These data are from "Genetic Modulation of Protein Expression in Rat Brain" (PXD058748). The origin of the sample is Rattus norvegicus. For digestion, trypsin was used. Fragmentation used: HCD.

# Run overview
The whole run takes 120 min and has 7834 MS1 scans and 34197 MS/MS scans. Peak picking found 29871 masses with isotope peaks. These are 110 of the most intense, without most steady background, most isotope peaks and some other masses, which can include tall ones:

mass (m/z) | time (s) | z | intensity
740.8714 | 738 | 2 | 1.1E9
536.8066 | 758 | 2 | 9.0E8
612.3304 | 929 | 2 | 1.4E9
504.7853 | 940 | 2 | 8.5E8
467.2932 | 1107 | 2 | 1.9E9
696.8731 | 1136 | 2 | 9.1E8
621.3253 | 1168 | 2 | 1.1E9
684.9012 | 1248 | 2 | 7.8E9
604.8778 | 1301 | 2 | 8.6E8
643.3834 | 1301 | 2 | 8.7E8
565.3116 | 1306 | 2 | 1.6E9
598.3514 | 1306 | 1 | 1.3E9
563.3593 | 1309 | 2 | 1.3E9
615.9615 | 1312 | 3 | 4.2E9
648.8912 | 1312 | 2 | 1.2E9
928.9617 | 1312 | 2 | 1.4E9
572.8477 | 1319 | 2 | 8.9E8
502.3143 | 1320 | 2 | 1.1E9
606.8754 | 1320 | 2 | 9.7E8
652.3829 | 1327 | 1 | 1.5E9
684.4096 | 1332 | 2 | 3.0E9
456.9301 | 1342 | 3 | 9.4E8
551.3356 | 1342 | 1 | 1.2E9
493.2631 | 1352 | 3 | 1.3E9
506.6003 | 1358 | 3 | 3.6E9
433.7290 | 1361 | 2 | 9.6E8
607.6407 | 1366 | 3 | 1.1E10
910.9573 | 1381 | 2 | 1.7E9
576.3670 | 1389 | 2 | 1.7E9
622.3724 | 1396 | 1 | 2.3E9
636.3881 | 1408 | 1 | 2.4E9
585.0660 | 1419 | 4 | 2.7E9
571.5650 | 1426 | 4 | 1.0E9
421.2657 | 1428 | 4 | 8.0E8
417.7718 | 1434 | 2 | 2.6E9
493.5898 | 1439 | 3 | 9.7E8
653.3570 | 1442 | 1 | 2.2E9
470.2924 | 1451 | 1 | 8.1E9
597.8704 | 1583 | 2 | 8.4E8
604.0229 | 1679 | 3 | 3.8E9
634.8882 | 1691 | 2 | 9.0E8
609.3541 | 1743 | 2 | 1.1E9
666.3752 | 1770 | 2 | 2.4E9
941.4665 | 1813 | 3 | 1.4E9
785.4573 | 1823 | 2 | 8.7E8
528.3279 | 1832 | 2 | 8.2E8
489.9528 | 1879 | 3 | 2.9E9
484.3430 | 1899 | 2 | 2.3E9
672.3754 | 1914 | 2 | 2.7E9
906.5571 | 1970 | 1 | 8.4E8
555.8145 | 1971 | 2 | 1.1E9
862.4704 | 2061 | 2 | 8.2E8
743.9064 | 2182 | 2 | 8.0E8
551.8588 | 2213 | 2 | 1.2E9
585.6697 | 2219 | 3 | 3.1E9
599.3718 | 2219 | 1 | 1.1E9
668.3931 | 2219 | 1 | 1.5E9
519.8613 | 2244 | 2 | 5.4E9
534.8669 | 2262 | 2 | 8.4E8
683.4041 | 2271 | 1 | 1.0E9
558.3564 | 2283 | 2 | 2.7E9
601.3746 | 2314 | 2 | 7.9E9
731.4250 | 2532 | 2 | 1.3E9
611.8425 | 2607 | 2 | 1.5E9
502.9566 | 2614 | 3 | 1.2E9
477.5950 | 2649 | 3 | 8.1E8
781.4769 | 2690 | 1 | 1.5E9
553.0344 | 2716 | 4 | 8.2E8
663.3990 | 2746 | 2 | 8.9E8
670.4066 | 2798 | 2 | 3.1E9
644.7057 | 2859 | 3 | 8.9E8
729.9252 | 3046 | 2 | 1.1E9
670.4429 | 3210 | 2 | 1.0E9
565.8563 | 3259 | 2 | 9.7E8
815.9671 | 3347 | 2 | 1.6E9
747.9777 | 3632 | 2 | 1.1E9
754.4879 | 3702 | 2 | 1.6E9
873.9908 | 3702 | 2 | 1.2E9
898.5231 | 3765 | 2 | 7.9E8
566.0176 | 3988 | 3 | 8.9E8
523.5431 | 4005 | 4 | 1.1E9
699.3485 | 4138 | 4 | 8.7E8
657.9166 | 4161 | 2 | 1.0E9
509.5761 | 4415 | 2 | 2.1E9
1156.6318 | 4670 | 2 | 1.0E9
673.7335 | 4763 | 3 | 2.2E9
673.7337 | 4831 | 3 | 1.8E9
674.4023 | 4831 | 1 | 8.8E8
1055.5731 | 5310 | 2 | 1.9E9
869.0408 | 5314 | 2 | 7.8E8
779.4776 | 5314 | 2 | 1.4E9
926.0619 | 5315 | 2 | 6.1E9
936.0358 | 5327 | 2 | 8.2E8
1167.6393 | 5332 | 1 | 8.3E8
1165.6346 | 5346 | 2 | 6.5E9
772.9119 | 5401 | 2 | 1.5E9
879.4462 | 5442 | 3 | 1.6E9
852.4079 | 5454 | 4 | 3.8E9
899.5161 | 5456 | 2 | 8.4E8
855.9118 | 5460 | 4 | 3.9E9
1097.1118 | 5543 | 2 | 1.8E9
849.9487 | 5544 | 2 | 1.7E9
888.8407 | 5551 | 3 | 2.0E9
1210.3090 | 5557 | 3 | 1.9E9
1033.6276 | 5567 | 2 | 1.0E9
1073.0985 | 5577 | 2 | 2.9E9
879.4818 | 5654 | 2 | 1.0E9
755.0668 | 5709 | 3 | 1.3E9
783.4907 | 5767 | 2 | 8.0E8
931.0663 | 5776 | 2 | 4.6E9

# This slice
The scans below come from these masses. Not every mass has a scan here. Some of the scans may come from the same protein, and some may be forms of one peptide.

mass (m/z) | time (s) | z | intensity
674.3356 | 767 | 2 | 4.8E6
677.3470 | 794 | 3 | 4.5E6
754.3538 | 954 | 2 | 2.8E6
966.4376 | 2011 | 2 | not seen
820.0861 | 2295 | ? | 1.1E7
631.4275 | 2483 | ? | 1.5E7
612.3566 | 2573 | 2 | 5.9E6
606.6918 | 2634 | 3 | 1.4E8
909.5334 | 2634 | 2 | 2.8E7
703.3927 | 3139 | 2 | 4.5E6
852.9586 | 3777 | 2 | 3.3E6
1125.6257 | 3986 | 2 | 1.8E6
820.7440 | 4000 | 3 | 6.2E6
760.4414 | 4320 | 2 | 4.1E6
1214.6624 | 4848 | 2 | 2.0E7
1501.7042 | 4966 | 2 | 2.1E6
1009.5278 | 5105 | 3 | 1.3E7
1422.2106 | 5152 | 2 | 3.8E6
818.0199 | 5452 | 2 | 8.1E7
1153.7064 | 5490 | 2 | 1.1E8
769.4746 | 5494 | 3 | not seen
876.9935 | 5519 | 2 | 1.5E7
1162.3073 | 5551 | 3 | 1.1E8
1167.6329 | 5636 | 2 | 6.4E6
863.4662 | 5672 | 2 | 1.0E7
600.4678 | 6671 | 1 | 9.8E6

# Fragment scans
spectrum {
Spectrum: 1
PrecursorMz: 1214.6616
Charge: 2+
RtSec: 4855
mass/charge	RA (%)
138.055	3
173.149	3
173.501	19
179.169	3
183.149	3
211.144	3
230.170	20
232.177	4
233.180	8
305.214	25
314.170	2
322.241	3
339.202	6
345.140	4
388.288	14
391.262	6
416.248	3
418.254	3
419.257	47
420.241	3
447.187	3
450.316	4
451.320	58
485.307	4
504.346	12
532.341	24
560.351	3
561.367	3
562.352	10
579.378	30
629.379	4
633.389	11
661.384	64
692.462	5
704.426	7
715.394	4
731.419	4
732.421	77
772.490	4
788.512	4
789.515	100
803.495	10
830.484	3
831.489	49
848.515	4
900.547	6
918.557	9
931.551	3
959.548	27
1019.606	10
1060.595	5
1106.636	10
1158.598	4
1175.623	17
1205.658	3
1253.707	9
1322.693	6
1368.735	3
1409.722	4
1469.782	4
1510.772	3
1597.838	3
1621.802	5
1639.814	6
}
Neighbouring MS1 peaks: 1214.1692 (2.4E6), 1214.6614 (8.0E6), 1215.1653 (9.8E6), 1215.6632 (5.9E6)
Peak assignments: y1 451.32; y2 579.38; y3 692.46; y4 789.52; y5 918.56; y6 1019.61; y7 1106.64; y8 1253.71; y9 1368.74; y10 1469.78; y11 1597.84; b1 419.26; b2 532.34; b3 661.38; b4 732.42; b5 831.49; b6 959.55; b7 1060.60; b8 1175.62; b9 1322.69; b10 1409.72; b11 1510.77; b12 1639.81; y2-H2O 561.37; y2-NH3 562.35; y4-NH3 772.49; y5-H2O 900.55; b4-NH3 715.39; b8-NH3 1158.60; b12-H2O 1621.80; a1 391.26; a2 504.35; a3 633.39; a4 704.43; a5 803.50; a6 931.55; parent-H2O++ 1205.66; int(PL-CO) 183.15; int(PL) 211.14; int(LEA) 314.17; int(PLQ) 339.20; int(QTD) 345.14; whole tag 305.21
Best candidate: [+304.2071]-NLEAVQTDFSTEPLQK[+304.2071]
Reliability: 99%
Source protein: Guanine nucleotide-exchange factor SEC12 (Preb, Q9WTV0)

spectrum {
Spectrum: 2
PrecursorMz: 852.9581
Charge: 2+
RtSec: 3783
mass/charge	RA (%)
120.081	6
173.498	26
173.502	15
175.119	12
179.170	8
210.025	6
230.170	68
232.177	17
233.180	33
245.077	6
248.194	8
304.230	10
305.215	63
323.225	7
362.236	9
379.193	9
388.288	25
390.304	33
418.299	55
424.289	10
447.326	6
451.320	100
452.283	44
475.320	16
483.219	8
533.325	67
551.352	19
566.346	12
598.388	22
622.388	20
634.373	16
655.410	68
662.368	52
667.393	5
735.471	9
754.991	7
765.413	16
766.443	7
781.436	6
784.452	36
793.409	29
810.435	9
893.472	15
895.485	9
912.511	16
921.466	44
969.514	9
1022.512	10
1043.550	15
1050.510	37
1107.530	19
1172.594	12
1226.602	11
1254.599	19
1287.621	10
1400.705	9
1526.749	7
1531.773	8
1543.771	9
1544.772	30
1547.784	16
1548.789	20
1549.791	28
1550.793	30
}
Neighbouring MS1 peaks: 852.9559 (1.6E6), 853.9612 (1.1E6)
Peak assignments: y1 451.32; y2 598.39; y3 655.41; y4 784.45; y5 912.51; y6 1043.55; y7 1172.59; y8 1287.62; b1 418.30; b2 533.33; b3 662.37; b4 793.41; b5 921.47; b6 1050.51; b7 1107.53; b8 1254.60; y4-H2O 766.44; y5-NH3 895.49; a1 390.30; a3 634.37; a4 765.41; a5 893.47; a6 1022.51; a8 1226.60; int(DE) 245.08; Imm-F 120.08; whole tag 305.22
Best candidate: [+304.2071]-LDEMQEGFK[+304.2071]
Reliability: 99%
Source protein: PTB domain-containing engulfment adapter protein 1 (Gulp1, Q5PQS4)

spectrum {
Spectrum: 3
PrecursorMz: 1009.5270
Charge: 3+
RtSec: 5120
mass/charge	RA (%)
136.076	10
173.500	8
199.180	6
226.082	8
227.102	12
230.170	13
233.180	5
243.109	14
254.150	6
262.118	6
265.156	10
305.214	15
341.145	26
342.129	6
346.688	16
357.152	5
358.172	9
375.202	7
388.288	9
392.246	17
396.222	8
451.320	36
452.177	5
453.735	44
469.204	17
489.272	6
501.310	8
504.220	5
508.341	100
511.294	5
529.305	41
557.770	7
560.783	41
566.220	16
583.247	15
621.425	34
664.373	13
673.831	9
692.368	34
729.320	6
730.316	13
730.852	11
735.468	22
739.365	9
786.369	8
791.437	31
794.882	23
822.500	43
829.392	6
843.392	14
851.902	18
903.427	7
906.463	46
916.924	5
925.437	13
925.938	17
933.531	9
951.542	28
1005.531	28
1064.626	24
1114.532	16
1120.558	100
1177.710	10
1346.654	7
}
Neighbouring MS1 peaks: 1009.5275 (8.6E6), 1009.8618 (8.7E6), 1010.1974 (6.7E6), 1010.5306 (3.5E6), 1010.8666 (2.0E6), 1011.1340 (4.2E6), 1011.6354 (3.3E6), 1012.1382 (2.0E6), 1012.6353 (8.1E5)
Peak assignments: y1 451.32; y2 508.34; y3 621.43; y4 735.47; y5 822.50; y6 951.54; y7 1064.63; y8 1177.71; b1 392.25; b2 529.31; b2++ 265.16; b3 692.37; b3++ 346.69; b4 791.44; b4++ 396.22; b5 906.46; b5++ 453.74; b6 1005.53; b7 1120.56; b7++ 560.78; b9 1346.65; b9++ 673.83; b10++ 730.85; b11++ 794.88; b12++ 851.90; b13++ 925.44; y6-H2O 933.53; b2-H2O 511.29; b11-NH3++ 786.37; b12-NH3++ 843.39; b13-NH3++ 916.92; a2 501.31; a3 664.37; int(PE) 227.10; int(NQ) 243.11; int(NF) 262.12; int(PEN) 341.15; int(DPE) 342.13; int(NQN) 357.15; int(NFL) 375.20; int(PENQ) 469.20; int(NQNF) 504.22; int(PENQN) 583.25; int(PENQNF) 730.32; Imm-Y 136.08; whole tag 305.21; b13++ M+1 925.94
Best candidate: [+304.2071]-SHYVDVDPENQNFLLESNLGK[+304.2071]
Reliability: 99%
Source protein: Sodium-coupled neutral amino acid symporter 2 (Slc38a2, Q9JHE5)

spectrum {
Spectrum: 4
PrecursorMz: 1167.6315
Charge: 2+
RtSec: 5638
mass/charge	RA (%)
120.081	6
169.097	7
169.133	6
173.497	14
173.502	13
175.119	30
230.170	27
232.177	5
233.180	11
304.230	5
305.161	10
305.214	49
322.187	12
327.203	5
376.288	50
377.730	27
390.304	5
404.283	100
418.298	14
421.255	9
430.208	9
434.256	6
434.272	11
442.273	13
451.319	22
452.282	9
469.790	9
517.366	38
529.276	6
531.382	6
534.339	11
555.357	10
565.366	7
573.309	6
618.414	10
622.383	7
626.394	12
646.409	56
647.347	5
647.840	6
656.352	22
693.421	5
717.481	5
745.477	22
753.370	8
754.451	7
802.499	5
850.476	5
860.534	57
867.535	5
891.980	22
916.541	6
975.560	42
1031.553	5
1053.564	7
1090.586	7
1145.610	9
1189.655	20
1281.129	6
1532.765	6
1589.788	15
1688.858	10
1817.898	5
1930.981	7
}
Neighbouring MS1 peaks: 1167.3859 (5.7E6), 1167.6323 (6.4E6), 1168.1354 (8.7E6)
Peak assignments: y1 175.12; y2 322.19; y3 421.26; y4 534.34; y7 860.53; y8 975.56; y9 1090.59; y10 1189.66; y13 1532.77; y14 1589.79; y15 1688.86; y16 1817.90; y17 1930.98; b1 404.28; b2 517.37; b3 646.41; b4 745.48; b5 802.50; b6 916.54; b8 1145.61; y2-NH3 305.16; a1 376.29; a3 618.41; a4 717.48; int(VNI) 327.20; Imm-F 120.08; whole tag 305.21
Best candidate: [+304.2071]-VIEVGNNDVDDVNIIVFR
Reliability: 99%
Source protein: Nodal modulator 1 (Nomo1, D3ZSA9)

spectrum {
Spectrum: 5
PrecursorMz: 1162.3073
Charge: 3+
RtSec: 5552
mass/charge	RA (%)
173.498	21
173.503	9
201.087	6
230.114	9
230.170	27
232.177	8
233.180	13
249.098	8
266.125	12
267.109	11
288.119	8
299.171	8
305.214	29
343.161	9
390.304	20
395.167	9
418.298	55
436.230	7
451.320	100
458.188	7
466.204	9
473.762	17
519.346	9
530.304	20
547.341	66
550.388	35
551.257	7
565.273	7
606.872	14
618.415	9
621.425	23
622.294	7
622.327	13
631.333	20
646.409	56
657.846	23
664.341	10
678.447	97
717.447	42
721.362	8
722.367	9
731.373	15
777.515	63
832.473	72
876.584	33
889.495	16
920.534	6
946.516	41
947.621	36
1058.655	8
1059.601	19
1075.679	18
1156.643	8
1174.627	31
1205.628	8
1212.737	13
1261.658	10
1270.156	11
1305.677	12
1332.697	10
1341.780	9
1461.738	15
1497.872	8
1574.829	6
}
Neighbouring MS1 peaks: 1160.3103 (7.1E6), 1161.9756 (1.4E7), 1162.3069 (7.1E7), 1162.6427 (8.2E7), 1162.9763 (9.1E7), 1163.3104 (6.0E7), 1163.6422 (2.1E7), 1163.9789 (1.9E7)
Peak assignments: y1 451.32; y2 550.39; y3 621.43; y4 678.45; y5 777.52; y6 876.58; y7 947.62; y8 1075.68; y9 1212.74; y9++ 606.87; y10 1341.78; y12 1497.87; y15++ 920.53; b1 418.30; b2 547.34; b3 646.41; b4 717.45; b5 832.47; b6 889.50; b7 946.52; b8 1059.60; b9 1174.63; b10 1261.66; b11 1332.70; b12 1461.74; b13 1574.83; b21++ 1205.63; y8-NH3 1058.66; a1 390.30; a2 519.35; a3 618.42; parent-NH3+++ 1156.64; int(AE) 201.09; int(TQ) 230.11; int(EH-H2O) 249.10; int(HQ) 266.13; int(EH) 267.11; int(SAE) 288.12; int(QLG) 299.17; int(VADG) 343.16; int(EHQ) 395.17; int(HQAV) 436.23; int(EHQA) 466.20; whole tag 305.21
Best candidate: [+304.2071]-LEVADGGLDSAELATQLGVEHQAVVGAVK[+304.2071]
Reliability: 99%
Source protein: Phenylalanine--tRNA ligase alpha subunit (Farsa, Q505J8)

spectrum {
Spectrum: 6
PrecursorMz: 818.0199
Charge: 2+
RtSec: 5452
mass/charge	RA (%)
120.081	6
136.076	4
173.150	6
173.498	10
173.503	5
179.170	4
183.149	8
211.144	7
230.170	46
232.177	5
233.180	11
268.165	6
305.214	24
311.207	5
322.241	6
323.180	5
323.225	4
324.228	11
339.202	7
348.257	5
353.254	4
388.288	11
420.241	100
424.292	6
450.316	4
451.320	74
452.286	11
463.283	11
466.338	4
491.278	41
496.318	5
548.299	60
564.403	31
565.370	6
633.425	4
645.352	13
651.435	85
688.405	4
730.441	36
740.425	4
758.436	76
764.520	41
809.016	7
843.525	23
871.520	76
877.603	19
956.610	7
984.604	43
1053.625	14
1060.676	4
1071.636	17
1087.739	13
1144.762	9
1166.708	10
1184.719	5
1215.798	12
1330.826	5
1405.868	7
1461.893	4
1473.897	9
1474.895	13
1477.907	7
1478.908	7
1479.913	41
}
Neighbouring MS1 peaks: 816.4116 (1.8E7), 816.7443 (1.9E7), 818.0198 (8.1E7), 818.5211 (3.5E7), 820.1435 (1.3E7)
Peak assignments: y1 451.32; y2 564.40; y3 651.44; y4 764.52; y5 877.60; y7 1087.74; y8 1144.76; y9 1215.80; b1 420.24; b2 491.28; b3 548.30; b4 645.35; b5 758.44; b6 871.52; b7 984.60; b8 1071.64; b9 1184.72; y3-H2O 633.43; b5-H2O 740.43; b8-H2O 1053.63; b9-H2O 1166.71; a2 463.28; a5 730.44; a6 843.53; a7 956.61; parent-H2O++ 809.02; int(PL-CO) 183.15; int(PL) 211.14; int(GPL) 268.17; int(PLL) 324.23; int(AGPL) 339.20; whole tag 305.21
Best candidate: [+304.2071]-DAGPLLISLK[+304.2071]
Reliability: 99%
Source protein: Coronin-1A (Coro1a, Q91ZN1)

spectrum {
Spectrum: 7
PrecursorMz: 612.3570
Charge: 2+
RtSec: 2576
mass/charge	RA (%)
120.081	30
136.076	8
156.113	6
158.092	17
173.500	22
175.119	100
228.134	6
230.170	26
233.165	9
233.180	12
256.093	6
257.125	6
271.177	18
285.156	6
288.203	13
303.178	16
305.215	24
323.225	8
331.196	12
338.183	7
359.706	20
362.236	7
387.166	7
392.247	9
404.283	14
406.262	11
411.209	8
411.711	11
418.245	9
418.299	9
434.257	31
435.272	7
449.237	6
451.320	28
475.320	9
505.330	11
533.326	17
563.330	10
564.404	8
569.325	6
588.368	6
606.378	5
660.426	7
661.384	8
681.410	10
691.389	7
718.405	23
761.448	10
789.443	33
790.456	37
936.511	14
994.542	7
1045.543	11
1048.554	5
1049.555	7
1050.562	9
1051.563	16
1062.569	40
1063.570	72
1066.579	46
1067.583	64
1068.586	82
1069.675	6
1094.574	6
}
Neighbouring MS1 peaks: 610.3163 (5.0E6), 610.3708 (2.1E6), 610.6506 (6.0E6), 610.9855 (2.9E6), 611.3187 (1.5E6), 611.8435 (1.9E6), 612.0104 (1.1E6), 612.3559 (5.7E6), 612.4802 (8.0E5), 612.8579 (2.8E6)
Peak assignments: y1 175.12; y2 288.20; y3 435.27; y5 563.33; y6 691.39; y7 790.46; b1 434.26; b2 533.33; b3 661.38; b4 718.41; b5 789.44; b6 936.51; y1-NH3 158.09; y2-NH3 271.18; y3-NH3 418.25; a1 406.26; a2 505.33; a5 761.45; int(QGA) 257.13; int(VQG) 285.16; Imm-F 120.08; whole tag 305.22
Best candidate: [+304.2071]-EVQGAFLR
Reliability: 99%
Source protein: DENN domain containing 4B (Dennd4b, F1LTT7)

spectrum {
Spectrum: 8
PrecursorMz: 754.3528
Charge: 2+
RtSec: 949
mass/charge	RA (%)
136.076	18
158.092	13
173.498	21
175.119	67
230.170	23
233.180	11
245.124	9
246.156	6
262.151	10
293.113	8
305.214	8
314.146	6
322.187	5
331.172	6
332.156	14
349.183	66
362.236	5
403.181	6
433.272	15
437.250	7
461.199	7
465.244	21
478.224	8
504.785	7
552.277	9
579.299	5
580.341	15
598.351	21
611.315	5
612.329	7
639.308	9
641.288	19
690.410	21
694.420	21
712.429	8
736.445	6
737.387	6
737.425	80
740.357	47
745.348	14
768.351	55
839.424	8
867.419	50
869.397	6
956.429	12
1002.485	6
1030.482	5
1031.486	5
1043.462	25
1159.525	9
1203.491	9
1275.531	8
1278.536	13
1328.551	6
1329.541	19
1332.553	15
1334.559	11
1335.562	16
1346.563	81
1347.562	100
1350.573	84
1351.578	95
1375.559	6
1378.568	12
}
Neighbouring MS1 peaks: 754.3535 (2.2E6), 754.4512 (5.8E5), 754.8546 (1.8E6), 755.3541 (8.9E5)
Peak assignments: y1 175.12; y2 262.15; y3 349.18; y4 478.22; y5 641.29; y6 740.36; y7 869.40; y8 956.43; y9 1043.46; b1 465.24; b2 552.28; b3 639.31; b4 768.35; b5 867.42; b6 1030.48; b7 1159.53; y1-NH3 158.09; y2-NH3 245.12; y3-H2O 331.17; y3-NH3 332.16; y4-NH3 461.20; a1 437.25; a3 611.32; a5 839.42; a6 1002.49; parent-H2O++ 745.35; int(SSEV) 403.18; Imm-Y 136.08; whole tag 305.21; b6 M+1 1031.49
Best candidate: [+304.2071]-C[+57.0215]SSEVYESSR
Reliability: 99%
Source protein: Copine 4 (Cpne4, A0ABK0LVU1)

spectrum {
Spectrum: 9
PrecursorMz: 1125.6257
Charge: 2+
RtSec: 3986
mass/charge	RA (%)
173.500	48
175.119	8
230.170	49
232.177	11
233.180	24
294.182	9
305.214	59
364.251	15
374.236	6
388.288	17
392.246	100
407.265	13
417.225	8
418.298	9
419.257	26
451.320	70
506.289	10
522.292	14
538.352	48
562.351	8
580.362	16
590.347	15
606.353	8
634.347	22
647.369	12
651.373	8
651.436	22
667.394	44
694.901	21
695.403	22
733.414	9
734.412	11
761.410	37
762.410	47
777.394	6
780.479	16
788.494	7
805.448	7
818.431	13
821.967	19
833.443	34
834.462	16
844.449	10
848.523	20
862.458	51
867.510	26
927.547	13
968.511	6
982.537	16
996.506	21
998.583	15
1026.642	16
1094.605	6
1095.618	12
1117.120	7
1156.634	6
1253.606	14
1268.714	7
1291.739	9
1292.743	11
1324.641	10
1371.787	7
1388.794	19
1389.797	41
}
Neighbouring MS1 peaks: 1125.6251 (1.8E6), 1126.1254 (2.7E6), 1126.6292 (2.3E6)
Peak assignments: y1 451.32; y2 580.36; y3 667.39; y4 780.48; y5 867.51; y6 982.54; y7 1095.62; y9 1291.74; y10 1388.79; y10++ 694.90; b1 392.25; b3 590.35; b4 647.37; b5 761.41; b6 862.46; b10 1268.71; b6-H2O 844.45; a1 364.25; a3 562.35; a5 733.41; a6 834.46; parent-NH3++ 1117.12; int(PPV) 294.18; int(PPVI) 407.27; int(PPVID) 522.29; whole tag 305.21; y10++ M+1 695.40; y9 M+1 1292.74
Best candidate: [+304.2071]-SPTGNTPPVIDSISEK[+304.2071]
Reliability: 99%
Source protein: Adenomatous polyposis coli protein (Apc, P70478)

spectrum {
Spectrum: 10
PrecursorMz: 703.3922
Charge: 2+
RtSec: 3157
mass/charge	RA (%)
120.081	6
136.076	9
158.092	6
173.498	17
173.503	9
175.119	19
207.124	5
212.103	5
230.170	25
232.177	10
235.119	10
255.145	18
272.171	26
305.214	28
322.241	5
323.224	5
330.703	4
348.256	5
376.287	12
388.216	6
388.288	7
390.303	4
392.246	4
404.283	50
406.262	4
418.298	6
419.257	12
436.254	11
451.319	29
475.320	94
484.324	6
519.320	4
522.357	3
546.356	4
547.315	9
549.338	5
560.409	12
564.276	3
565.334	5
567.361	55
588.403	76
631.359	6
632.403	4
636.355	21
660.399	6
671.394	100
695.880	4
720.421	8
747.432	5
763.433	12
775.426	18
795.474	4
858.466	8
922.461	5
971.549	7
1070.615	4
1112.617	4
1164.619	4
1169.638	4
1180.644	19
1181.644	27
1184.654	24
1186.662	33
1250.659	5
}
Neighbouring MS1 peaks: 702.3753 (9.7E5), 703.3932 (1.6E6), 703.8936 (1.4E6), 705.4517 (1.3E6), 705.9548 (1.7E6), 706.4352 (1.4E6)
Peak assignments: y1 175.12; y2 272.17; y4 484.32; y5 631.36; b1 419.26; b2 547.32; b3 660.40; b4 775.43; b5 922.46; y1-NH3 158.09; y2-NH3 255.15; y5-CH4SO 567.36; y7-CH4SO 795.47; b5-CH4SO 858.47; b6-CH4SO 971.55; b7-CH4SO 1070.62; a2 519.32; a3 632.40; a4 747.43; parent-CH4SO++ 671.39; whole tag 305.21
Best candidate: [+304.2071]-NQIDM[+15.9949]LVPR
Reliability: 90%
Source protein: Mitofusin-2 (Mfn2, Q8R500)

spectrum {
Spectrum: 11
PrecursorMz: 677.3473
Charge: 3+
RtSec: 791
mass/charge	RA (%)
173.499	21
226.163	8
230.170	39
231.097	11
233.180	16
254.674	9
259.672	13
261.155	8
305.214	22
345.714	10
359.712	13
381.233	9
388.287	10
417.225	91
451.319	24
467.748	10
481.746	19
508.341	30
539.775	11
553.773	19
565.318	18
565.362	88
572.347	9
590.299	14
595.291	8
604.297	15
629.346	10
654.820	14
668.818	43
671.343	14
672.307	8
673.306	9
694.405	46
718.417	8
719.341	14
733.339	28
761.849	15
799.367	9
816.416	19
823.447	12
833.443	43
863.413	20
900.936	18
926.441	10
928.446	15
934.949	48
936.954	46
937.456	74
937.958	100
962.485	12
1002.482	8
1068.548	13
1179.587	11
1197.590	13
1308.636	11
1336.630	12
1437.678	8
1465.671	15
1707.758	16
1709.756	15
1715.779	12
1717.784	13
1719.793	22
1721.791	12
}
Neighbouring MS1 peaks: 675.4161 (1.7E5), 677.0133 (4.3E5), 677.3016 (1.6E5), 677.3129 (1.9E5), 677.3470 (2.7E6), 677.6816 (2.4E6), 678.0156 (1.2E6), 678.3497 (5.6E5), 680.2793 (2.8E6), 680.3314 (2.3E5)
Peak assignments: y1 451.32; y1++ 226.16; y2 508.34; y2++ 254.67; y3 565.36; y4 694.41; y5 823.45; y8 1068.55; y9 1197.59; b2++ 259.67; b4 718.42; b4++ 359.71; b5 833.44; b5++ 417.23; b6 962.49; b6++ 481.75; b8++ 553.77; b9++ 604.30; b10 1336.63; b10++ 668.82; b11 1465.67; b11++ 733.34; b12++ 761.85; y9-H2O 1179.59; y9-H2O++ 590.30; b3-NH3 572.35; b5-NH3 816.42; b7-NH3 1002.48; b9-H2O++ 595.29; a10 1308.64; a11 1437.68; parent-H2O+++ 671.34; int(TE) 231.10; whole tag 305.21
Best candidate: [+304.2071]-GRAEDEGSTEEGGK[+304.2071]
Reliability: 99%
Source protein: Transcription elongation factor A like 5 (Tceal5, M0RDJ7)

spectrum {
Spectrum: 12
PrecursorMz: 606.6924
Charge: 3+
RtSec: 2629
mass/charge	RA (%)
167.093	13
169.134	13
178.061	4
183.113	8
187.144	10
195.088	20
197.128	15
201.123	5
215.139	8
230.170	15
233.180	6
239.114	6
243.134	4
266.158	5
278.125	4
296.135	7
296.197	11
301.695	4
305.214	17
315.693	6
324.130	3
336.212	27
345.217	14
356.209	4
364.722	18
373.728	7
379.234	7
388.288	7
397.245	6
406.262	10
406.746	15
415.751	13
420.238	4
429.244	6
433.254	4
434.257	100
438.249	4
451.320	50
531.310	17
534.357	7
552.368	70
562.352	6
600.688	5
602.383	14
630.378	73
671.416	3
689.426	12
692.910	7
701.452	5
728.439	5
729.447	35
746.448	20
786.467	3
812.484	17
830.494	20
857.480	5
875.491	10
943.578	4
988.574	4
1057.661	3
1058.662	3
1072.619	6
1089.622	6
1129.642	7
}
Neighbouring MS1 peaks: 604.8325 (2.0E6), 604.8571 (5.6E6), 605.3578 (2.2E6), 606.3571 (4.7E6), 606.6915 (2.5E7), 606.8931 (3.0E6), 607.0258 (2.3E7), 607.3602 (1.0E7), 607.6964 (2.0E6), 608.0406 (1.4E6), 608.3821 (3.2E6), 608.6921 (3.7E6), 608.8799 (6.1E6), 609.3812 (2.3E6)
Peak assignments: y1 451.32; y2 552.37; y3 689.43; y3++ 345.22; y4 746.45; y4++ 373.73; y5 875.49; y5++ 438.25; y6 988.57; y7 1089.62; y10++ 692.91; b1 434.26; b2 531.31; b3 630.38; b4 729.45; b5 830.49; b6 943.58; b7 1072.62; b8 1129.64; y2-H2O 534.36; y3-H2O 671.42; y3-H2O++ 336.21; y4-H2O 728.44; y4-H2O++ 364.72; y5-H2O 857.48; y5-H2O++ 429.24; b5-H2O 812.48; a1 406.26; a3 602.38; a4 701.45; parent-H2O+++ 600.69; int(GH-CO) 167.09; int(PV-CO) 169.13; int(VT-H2O) 183.11; int(TL-CO) 187.14; int(GH) 195.09; int(PV) 197.13; int(VT) 201.12; int(TL) 215.14; int(HT) 239.11; int(LE) 243.13; int(GHT-H2O) 278.13; int(GHT) 296.14; int(PVV) 296.20; int(EGH) 324.13; int(PVVT) 397.25; whole tag 305.21
Best candidate: [+304.2071]-EPVVTLEGHTK[+304.2071]
Reliability: 99%
Source protein: Coronin-1A (Coro1a, Q91ZN1)

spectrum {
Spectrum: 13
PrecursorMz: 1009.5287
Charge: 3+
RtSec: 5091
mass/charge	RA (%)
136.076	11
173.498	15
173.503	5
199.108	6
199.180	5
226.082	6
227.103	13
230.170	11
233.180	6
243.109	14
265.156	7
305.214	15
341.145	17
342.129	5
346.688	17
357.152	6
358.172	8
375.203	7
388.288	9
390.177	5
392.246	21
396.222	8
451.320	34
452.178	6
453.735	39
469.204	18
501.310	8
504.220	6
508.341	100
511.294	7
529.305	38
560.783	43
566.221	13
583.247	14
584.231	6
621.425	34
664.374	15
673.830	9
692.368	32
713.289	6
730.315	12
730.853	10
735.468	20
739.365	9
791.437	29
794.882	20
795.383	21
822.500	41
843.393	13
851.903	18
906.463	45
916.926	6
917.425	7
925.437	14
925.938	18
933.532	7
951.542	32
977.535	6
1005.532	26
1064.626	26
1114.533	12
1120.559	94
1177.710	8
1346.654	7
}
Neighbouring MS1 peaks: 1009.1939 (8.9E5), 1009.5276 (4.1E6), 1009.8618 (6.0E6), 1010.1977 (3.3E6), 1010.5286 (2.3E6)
The same precursor as scan 3 and at about the same time. The peaks in common include scan 3's y1, y2, y3, y4, y5, y6, y7 and y8.
Peak assignments: y1 451.32; y2 508.34; y3 621.43; y4 735.47; y5 822.50; y6 951.54; y7 1064.63; y8 1177.71; b1 392.25; b2 529.31; b2++ 265.16; b3 692.37; b3++ 346.69; b4 791.44; b4++ 396.22; b5 906.46; b5++ 453.74; b6 1005.53; b7 1120.56; b7++ 560.78; b9 1346.65; b9++ 673.83; b10++ 730.85; b11++ 794.88; b12++ 851.90; b13++ 925.44; y6-H2O 933.53; b2-H2O 511.29; b12-NH3++ 843.39; b13-NH3++ 916.93; a2 501.31; a3 664.37; a6 977.54; int(PE-CO) 199.11; int(PE) 227.10; int(NQ) 243.11; int(PEN) 341.15; int(DPE) 342.13; int(NQN) 357.15; int(NFL) 375.20; int(QNF) 390.18; int(PENQ) 469.20; int(NQNF) 504.22; int(PENQN) 583.25; int(PENQNF) 730.32; Imm-Y 136.08; whole tag 305.21; b11++ M+1 795.38; b13-NH3++ M+1 917.43; b13++ M+1 925.94
Best candidate: [+304.2071]-SHYVDVDPENQNFLLESNLGK[+304.2071]
Reliability: 99%
Source protein: Sodium-coupled neutral amino acid symporter 2 (Slc38a2, Q9JHE5)

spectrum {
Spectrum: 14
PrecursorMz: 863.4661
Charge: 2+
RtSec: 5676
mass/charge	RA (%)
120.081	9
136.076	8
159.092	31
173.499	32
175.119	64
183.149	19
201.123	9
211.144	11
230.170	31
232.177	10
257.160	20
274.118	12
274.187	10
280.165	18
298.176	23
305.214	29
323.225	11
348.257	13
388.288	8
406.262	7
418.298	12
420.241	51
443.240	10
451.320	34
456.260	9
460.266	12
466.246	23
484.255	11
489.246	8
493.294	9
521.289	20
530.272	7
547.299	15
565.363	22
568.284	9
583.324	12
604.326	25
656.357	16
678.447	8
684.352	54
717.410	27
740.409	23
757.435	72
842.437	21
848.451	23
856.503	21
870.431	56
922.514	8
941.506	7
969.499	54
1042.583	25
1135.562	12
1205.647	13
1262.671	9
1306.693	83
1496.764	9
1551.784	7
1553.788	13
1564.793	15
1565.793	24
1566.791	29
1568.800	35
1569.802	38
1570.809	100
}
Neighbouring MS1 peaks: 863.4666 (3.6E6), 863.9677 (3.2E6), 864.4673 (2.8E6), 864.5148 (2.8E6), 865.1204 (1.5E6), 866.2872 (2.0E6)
Peak assignments: y1 175.12; y2 274.19; y3 460.27; y4 547.30; y6 757.44; y7 856.50; y8 1042.58; y9 1205.65; y10 1306.69; b1 420.24; b2 521.29; b3 684.35; b4 870.43; b5 969.50; y2-NH3 257.16; y3-NH3 443.24; y4-NH3 530.27; y6-NH3 740.41; a2 493.29; a3 656.36; a4 842.44; a5 941.51; int(PI-CO) 183.15; int(IS) 201.12; int(PI) 211.14; int(SW) 274.12; int(PIS-H2O) 280.17; int(PIS) 298.18; int(PISW) 484.26; int(PISWV) 583.32; Imm-Y 136.08; Imm-W 159.09; whole tag 305.21
Best candidate: [+304.2071]-DTYWVPISWVR
Reliability: 99%
Source protein: MAGUK p55 subfamily member 3 (Mpp3, O88954)

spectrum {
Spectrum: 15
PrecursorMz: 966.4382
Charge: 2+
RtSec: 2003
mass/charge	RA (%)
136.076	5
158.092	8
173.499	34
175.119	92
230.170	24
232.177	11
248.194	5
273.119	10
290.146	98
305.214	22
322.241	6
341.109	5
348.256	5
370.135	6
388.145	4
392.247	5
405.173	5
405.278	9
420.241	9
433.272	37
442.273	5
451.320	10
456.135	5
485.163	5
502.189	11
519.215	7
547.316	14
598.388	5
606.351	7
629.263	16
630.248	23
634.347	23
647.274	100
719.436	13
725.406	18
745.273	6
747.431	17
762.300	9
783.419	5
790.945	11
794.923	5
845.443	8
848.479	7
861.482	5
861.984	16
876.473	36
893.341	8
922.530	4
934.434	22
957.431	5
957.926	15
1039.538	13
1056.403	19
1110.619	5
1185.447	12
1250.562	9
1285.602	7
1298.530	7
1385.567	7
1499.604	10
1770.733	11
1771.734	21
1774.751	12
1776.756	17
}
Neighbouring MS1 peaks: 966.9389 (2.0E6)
Peak assignments: y1 175.12; y2 290.15; y3 405.17; y4 519.22; y5 647.27; y6 762.30; y7 893.34; y8 1056.40; y9 1185.45; y10 1298.53; y11 1385.57; y12 1499.60; b1 433.27; b2 547.32; b3 634.35; b4 747.43; b5 876.47; b6 1039.54; b8 1285.60; y1-NH3 158.09; y2-NH3 273.12; y3-NH3 388.15; y4-NH3 502.19; y5-H2O 629.26; y5-NH3 630.25; y6-NH3 745.27; a1 405.28; a3 606.35; a4 719.44; a5 848.48; parent-H2O++ 957.43; parent-NH3++ 957.93; Imm-Y 136.08; whole tag 305.21
Best candidate: [+304.2071]-QNSLEYMDQNDDR
Reliability: 99%
Source protein: Hepatic and glial cell adhesion molecule (Hepacam, A0A8I6B3X3)

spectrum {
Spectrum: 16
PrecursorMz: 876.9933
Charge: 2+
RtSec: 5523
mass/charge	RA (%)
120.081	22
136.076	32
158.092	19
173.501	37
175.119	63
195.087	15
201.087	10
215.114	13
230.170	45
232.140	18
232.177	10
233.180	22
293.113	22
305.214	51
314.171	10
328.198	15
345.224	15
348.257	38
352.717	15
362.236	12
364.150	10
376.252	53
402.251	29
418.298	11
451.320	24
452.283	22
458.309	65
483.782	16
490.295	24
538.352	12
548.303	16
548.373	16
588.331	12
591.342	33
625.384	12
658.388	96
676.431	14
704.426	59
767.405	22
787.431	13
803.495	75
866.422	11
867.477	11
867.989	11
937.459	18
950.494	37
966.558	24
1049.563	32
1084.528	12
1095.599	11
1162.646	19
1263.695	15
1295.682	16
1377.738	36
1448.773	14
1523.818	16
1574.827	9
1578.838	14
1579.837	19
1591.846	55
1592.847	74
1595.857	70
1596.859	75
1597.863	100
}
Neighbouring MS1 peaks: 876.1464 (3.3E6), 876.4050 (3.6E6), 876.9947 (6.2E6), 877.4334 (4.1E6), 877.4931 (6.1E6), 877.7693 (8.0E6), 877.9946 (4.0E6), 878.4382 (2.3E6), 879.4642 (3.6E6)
Peak assignments: y1 175.12; y2 232.14; y3 345.22; y4 458.31; y6 658.39; y7 787.43; y8 950.49; y9 1049.56; y10 1162.65; y11 1263.70; y12 1377.74; b1 376.25; b2 490.30; b3 591.34; b4 704.43; b5 803.50; b6 966.56; b7 1095.60; b9 1295.68; y1-NH3 158.09; y2-NH3 215.11; y3-NH3 328.20; a1 348.26; a4 676.43; parent-H2O++ 867.99; int(EA) 201.09; int(YE) 293.11; int(AEL) 314.17; int(YEA) 364.15; Imm-Y 136.08; whole tag 305.21
Best candidate: [+304.2071]-ANTLVYEAELLGR
Reliability: 99%
Source protein: DENN domain containing 4B (Dennd4b, F1LTT7)

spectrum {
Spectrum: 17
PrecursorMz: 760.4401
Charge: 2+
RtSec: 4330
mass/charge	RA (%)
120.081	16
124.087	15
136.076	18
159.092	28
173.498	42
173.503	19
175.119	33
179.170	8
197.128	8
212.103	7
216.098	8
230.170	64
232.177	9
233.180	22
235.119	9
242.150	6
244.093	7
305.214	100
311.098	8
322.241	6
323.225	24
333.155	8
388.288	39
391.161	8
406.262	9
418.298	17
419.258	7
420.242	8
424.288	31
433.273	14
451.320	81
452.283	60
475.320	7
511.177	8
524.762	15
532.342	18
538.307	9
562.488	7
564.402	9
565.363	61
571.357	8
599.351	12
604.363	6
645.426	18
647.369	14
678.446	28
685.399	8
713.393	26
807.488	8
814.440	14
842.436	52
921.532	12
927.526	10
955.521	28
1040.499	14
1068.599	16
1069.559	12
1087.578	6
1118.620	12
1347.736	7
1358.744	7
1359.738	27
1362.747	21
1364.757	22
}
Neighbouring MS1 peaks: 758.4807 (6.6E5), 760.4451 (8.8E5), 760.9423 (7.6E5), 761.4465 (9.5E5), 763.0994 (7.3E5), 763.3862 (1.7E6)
Peak assignments: y1 451.32; y2 565.36; y3 678.45; y4 807.49; y5 921.53; y6 1068.60; b1 452.28; b2 599.35; b3 713.39; b4 842.44; b5 955.52; b6 1069.56; a1 424.29; a2 571.36; a3 685.40; a4 814.44; a5 927.53; int(FNE) 391.16; Imm-F 120.08; whole tag 305.21
Best candidate: [+304.2071]-FFNEINK[+304.2071]
Reliability: 99%
Source protein: Synaptotagmin-2 (Syt2, P29101)

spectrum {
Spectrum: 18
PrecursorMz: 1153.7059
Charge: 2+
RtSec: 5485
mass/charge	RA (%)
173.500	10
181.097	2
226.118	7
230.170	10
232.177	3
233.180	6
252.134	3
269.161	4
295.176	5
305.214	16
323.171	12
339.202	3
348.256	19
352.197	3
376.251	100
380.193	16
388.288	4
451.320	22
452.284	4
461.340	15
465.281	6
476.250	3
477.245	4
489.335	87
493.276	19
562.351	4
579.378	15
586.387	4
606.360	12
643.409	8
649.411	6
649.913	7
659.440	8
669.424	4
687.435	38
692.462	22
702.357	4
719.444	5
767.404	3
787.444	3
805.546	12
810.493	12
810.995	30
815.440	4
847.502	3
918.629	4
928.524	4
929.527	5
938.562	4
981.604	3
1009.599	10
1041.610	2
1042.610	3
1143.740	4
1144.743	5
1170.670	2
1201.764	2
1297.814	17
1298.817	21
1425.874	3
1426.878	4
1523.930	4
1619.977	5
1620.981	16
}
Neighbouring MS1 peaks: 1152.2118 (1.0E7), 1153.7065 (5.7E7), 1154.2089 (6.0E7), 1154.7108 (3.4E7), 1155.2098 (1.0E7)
Peak assignments: y1 451.32; y2 579.38; y3 692.46; y4 805.55; y5 918.63; y7 1143.74; y9 1297.81; y9++ 649.41; y11 1425.87; y13 1619.98; y13++ 810.49; b1 376.25; b2 489.34; b3 586.39; b4 687.44; b7 938.56; b8 1009.60; y2-NH3 562.35; b4-H2O 669.42; a1 348.26; a2 461.34; a4 659.44; a8 981.60; int(PQ) 226.12; int(PPG) 252.13; int(PPGA) 323.17; int(PQI) 339.20; int(PGPQ) 380.19; int(PQII) 452.28; int(PPGAPG) 477.25; int(PGPQI) 493.28; int(PGPQII) 606.36; whole tag 305.21; y9++ M+1 649.91; y7 M+1 1144.74; y9 M+1 1298.82; y11 M+1 1426.88
Best candidate: [+304.2071]-ALPTPPGAPGPQIILQK[+304.2071]
Reliability: 99%
Source protein: WAS/WASL-interacting protein family member 3 (Wipf3, Q9Z0G8)

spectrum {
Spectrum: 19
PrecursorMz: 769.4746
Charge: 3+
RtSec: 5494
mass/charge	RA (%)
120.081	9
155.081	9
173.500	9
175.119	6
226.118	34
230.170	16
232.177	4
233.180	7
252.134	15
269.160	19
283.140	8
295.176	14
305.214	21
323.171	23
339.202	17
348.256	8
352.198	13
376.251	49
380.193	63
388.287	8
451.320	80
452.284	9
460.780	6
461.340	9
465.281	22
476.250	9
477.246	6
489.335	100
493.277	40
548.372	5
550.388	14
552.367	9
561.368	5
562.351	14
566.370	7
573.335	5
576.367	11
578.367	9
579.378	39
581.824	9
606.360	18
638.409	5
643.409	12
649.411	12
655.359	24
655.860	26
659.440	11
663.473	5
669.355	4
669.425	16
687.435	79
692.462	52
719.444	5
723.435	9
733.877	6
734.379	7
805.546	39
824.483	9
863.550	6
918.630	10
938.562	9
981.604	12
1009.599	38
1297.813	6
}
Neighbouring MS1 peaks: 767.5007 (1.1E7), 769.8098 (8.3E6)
Same neutral mass as scan 18, in a different charge state and at about the same time. Recurring here: scan 18's b8, y1, y2, y3, y4, y5, y9 and y9++.
Peak assignments: y1 451.32; y2 579.38; y3 692.46; y4 805.55; y5 918.63; y9 1297.81; y9++ 649.41; b1 376.25; b2 489.34; b4 687.44; b7 938.56; b8 1009.60; y2-H2O 561.37; y2-NH3 562.35; b4-H2O 669.43; a1 348.26; a2 461.34; a4 659.44; a8 981.60; int(PG) 155.08; int(PQ) 226.12; int(PPG) 252.13; int(GPQ) 283.14; int(PPGA) 323.17; int(PQI) 339.20; int(PGPQ) 380.19; int(PQII) 452.28; int(PPGAPG) 477.25; int(PGPQI) 493.28; int(PGPQII) 606.36; whole tag 305.21
Best candidate: [+304.2071]-ALPTPPGAPGPQIILQK[+304.2071]
Reliability: 99%
Source protein: WAS/WASL-interacting protein family member 3 (Wipf3, Q9Z0G8)

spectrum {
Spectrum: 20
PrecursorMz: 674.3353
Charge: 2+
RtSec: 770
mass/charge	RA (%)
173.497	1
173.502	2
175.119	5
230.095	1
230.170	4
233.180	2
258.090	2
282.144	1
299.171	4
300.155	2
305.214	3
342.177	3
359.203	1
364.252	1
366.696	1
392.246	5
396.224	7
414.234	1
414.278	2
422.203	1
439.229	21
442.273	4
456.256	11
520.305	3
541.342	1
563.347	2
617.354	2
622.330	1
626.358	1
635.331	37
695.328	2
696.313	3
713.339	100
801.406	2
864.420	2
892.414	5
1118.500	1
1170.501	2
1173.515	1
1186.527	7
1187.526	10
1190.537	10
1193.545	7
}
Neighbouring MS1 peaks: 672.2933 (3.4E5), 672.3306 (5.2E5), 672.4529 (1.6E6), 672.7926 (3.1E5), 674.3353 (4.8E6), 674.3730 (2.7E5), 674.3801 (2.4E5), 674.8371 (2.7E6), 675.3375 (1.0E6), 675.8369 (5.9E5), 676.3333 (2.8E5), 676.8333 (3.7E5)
Peak assignments: y1 175.12; y3 359.20; y4 456.26; y6 713.34; b1 392.25; b2 520.31; b3 635.33; b5 892.41; y3-NH3 342.18; y4-NH3 439.23; y6-H2O 695.33; y6-NH3 696.31; a1 364.25; a5 864.42; int(PC[+57.0215]-CO) 230.10; int(PC[+57.0215]) 258.09; int(PPS) 282.14; whole tag 305.21
Best candidate: [+304.2071]-SQDPC[+57.0215]PPSR
Reliability: 99%
Source protein: non-specific serine/threonine protein kinase (Map4k4, A0A0G2K7W4)

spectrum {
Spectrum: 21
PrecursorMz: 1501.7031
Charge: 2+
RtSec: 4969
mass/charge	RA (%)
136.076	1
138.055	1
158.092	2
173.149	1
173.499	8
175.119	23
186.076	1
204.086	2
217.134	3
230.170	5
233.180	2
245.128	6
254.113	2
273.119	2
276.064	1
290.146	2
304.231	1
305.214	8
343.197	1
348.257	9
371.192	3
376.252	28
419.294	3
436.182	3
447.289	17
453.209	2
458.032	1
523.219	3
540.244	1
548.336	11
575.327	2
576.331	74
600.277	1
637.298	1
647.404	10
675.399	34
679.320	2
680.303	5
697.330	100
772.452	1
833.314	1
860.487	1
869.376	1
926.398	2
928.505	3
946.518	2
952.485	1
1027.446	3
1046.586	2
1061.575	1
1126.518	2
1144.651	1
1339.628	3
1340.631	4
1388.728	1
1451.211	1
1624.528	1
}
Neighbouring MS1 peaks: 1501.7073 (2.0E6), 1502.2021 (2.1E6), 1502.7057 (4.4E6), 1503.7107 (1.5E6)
Peak assignments: y1 175.12; y2 290.15; y3 453.21; y4 600.28; y5 697.33; y7 869.38; y8 926.40; y9 1027.45; y10 1126.52; y12 1339.63; b1 376.25; b2 447.29; b3 576.33; b4 675.40; b5 772.45; b7 946.52; b9 1144.65; b11 1388.73; y1-NH3 158.09; y2-NH3 273.12; y3-NH3 436.18; y5-H2O 679.32; y5-NH3 680.30; b7-H2O 928.51; a1 348.26; a2 419.29; a3 548.34; a4 647.40; int(PF-CO) 217.13; int(PF) 245.13; int(DC[+57.0215]) 276.06; int(VPSS) 371.19; int(DPFY) 523.22; Imm-Y 136.08; whole tag 305.21; y12 M+1 1340.63
Best candidate: [+304.2071]-AAEVPSSVVEDC[+57.0215]DNVVTGGDPFYDR
Reliability: 99%
Source protein: Kinesin-like protein KIF1A (Kif1a, F1M4A4)

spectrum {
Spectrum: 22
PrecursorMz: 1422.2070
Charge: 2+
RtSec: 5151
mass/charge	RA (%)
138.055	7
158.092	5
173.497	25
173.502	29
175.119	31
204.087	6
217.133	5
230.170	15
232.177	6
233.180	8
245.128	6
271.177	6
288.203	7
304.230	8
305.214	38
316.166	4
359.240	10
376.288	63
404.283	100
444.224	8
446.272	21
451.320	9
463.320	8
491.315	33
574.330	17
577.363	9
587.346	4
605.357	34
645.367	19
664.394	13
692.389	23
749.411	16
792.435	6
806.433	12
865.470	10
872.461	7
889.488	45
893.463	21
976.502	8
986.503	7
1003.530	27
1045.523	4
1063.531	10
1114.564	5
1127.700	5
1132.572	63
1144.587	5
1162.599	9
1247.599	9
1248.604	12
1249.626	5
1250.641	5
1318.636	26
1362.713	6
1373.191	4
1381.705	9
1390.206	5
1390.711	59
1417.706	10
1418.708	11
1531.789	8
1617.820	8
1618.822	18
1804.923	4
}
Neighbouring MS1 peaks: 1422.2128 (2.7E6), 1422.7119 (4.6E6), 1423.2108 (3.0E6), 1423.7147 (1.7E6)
Peak assignments: y1 175.12; y2 288.20; y3 359.24; y4 446.27; y5 574.33; y6 645.37; y7 792.44; y8 889.49; y9 1003.53; y10 1132.57; y11 1247.60; y12 1318.64; y13 1417.71; y15 1617.82; b1 404.28; b2 491.32; b3 605.36; b4 692.39; b5 749.41; b6 806.43; b7 893.46; y1-NH3 158.09; y2-NH3 271.18; y8-NH3 872.46; y9-NH3 986.50; y10-H2O 1114.56; b3-H2O 587.35; b8-CH4SO 976.50; b9-CH4SO 1063.53; b10-CH4SO 1162.60; b11-CH4SO 1249.63; b12-CH4SO 1362.71; a1 376.29; a2 463.32; a3 577.36; a4 664.39; a7 865.47; parent-CH4SO++ 1390.21; int(PF-CO) 217.13; int(PF) 245.13; int(PFA) 316.17; int(PFAQ) 444.22; whole tag 305.21; y11 M+1 1248.60; y13 M+1 1418.71
Best candidate: [+304.2071]-VSNSGGSM[+15.9949]SVSLVADENPFAQSALR
Reliability: 99%
Source protein: Gelsolin (Gsn, Q68FP1)

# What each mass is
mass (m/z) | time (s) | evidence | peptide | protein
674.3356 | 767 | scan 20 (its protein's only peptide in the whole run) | [+304.2071]-SQDPC[+57.0215]PPSR | Map4k4 (rests on one peptide)
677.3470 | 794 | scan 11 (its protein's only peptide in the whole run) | [+304.2071]-GRAEDEGSTEEGGK[+304.2071] | Tceal5 (rests on one peptide)
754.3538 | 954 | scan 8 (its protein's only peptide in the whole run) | [+304.2071]-C[+57.0215]SSEVYESSR | Cpne4 (rests on one peptide)
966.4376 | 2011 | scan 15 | [+304.2071]-QNSLEYMDQNDDR | Hepacam
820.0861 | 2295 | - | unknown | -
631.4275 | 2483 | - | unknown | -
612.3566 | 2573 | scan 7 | [+304.2071]-EVQGAFLR | Dennd4b
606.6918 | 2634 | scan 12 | [+304.2071]-EPVVTLEGHTK[+304.2071] | Coro1a
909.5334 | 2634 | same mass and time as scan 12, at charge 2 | [+304.2071]-EPVVTLEGHTK[+304.2071] | Coro1a
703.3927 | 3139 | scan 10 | [+304.2071]-NQIDM[+15.9949]LVPR | Mfn2
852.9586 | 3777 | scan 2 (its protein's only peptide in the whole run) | [+304.2071]-LDEMQEGFK[+304.2071] | Gulp1 (rests on one peptide)
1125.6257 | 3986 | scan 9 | [+304.2071]-SPTGNTPPVIDSISEK[+304.2071] | Apc
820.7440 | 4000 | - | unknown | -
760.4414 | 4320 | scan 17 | [+304.2071]-FFNEINK[+304.2071] | Syt2
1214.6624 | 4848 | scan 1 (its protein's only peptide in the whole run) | [+304.2071]-NLEAVQTDFSTEPLQK[+304.2071] | Preb (rests on one peptide)
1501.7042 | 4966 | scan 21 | [+304.2071]-AAEVPSSVVEDC[+57.0215]DNVVTGGDPFYDR | Kif1a
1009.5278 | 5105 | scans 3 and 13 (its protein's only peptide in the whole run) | [+304.2071]-SHYVDVDPENQNFLLESNLGK[+304.2071] | Slc38a2 (rests on one peptide)
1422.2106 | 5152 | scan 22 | [+304.2071]-VSNSGGSM[+15.9949]SVSLVADENPFAQSALR | Gsn
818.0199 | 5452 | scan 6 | [+304.2071]-DAGPLLISLK[+304.2071] | Coro1a
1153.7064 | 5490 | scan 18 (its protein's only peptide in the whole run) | [+304.2071]-ALPTPPGAPGPQIILQK[+304.2071] | Wipf3 (rests on one peptide)
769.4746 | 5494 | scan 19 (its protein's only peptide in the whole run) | [+304.2071]-ALPTPPGAPGPQIILQK[+304.2071] | Wipf3 (rests on one peptide)
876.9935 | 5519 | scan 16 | [+304.2071]-ANTLVYEAELLGR | Dennd4b
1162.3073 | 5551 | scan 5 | [+304.2071]-LEVADGGLDSAELATQLGVEHQAVVGAVK[+304.2071] | Farsa
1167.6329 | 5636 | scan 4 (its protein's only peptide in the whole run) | [+304.2071]-VIEVGNNDVDDVNIIVFR | Nomo1 (rests on one peptide)
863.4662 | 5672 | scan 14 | [+304.2071]-DTYWVPISWVR | Mpp3
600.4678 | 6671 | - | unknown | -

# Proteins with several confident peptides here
- Scans 6 and 12: 2 peptides of Coronin-1A (Coro1a, Q91ZN1). These scans cover residues 122-132 and 384-393 of its 461 residues.
- Scans 7 and 16: 2 peptides of DENN domain containing 4B (Dennd4b, F1LTT7). These scans cover residues 217-229 and 576-583 of its 1514 residues.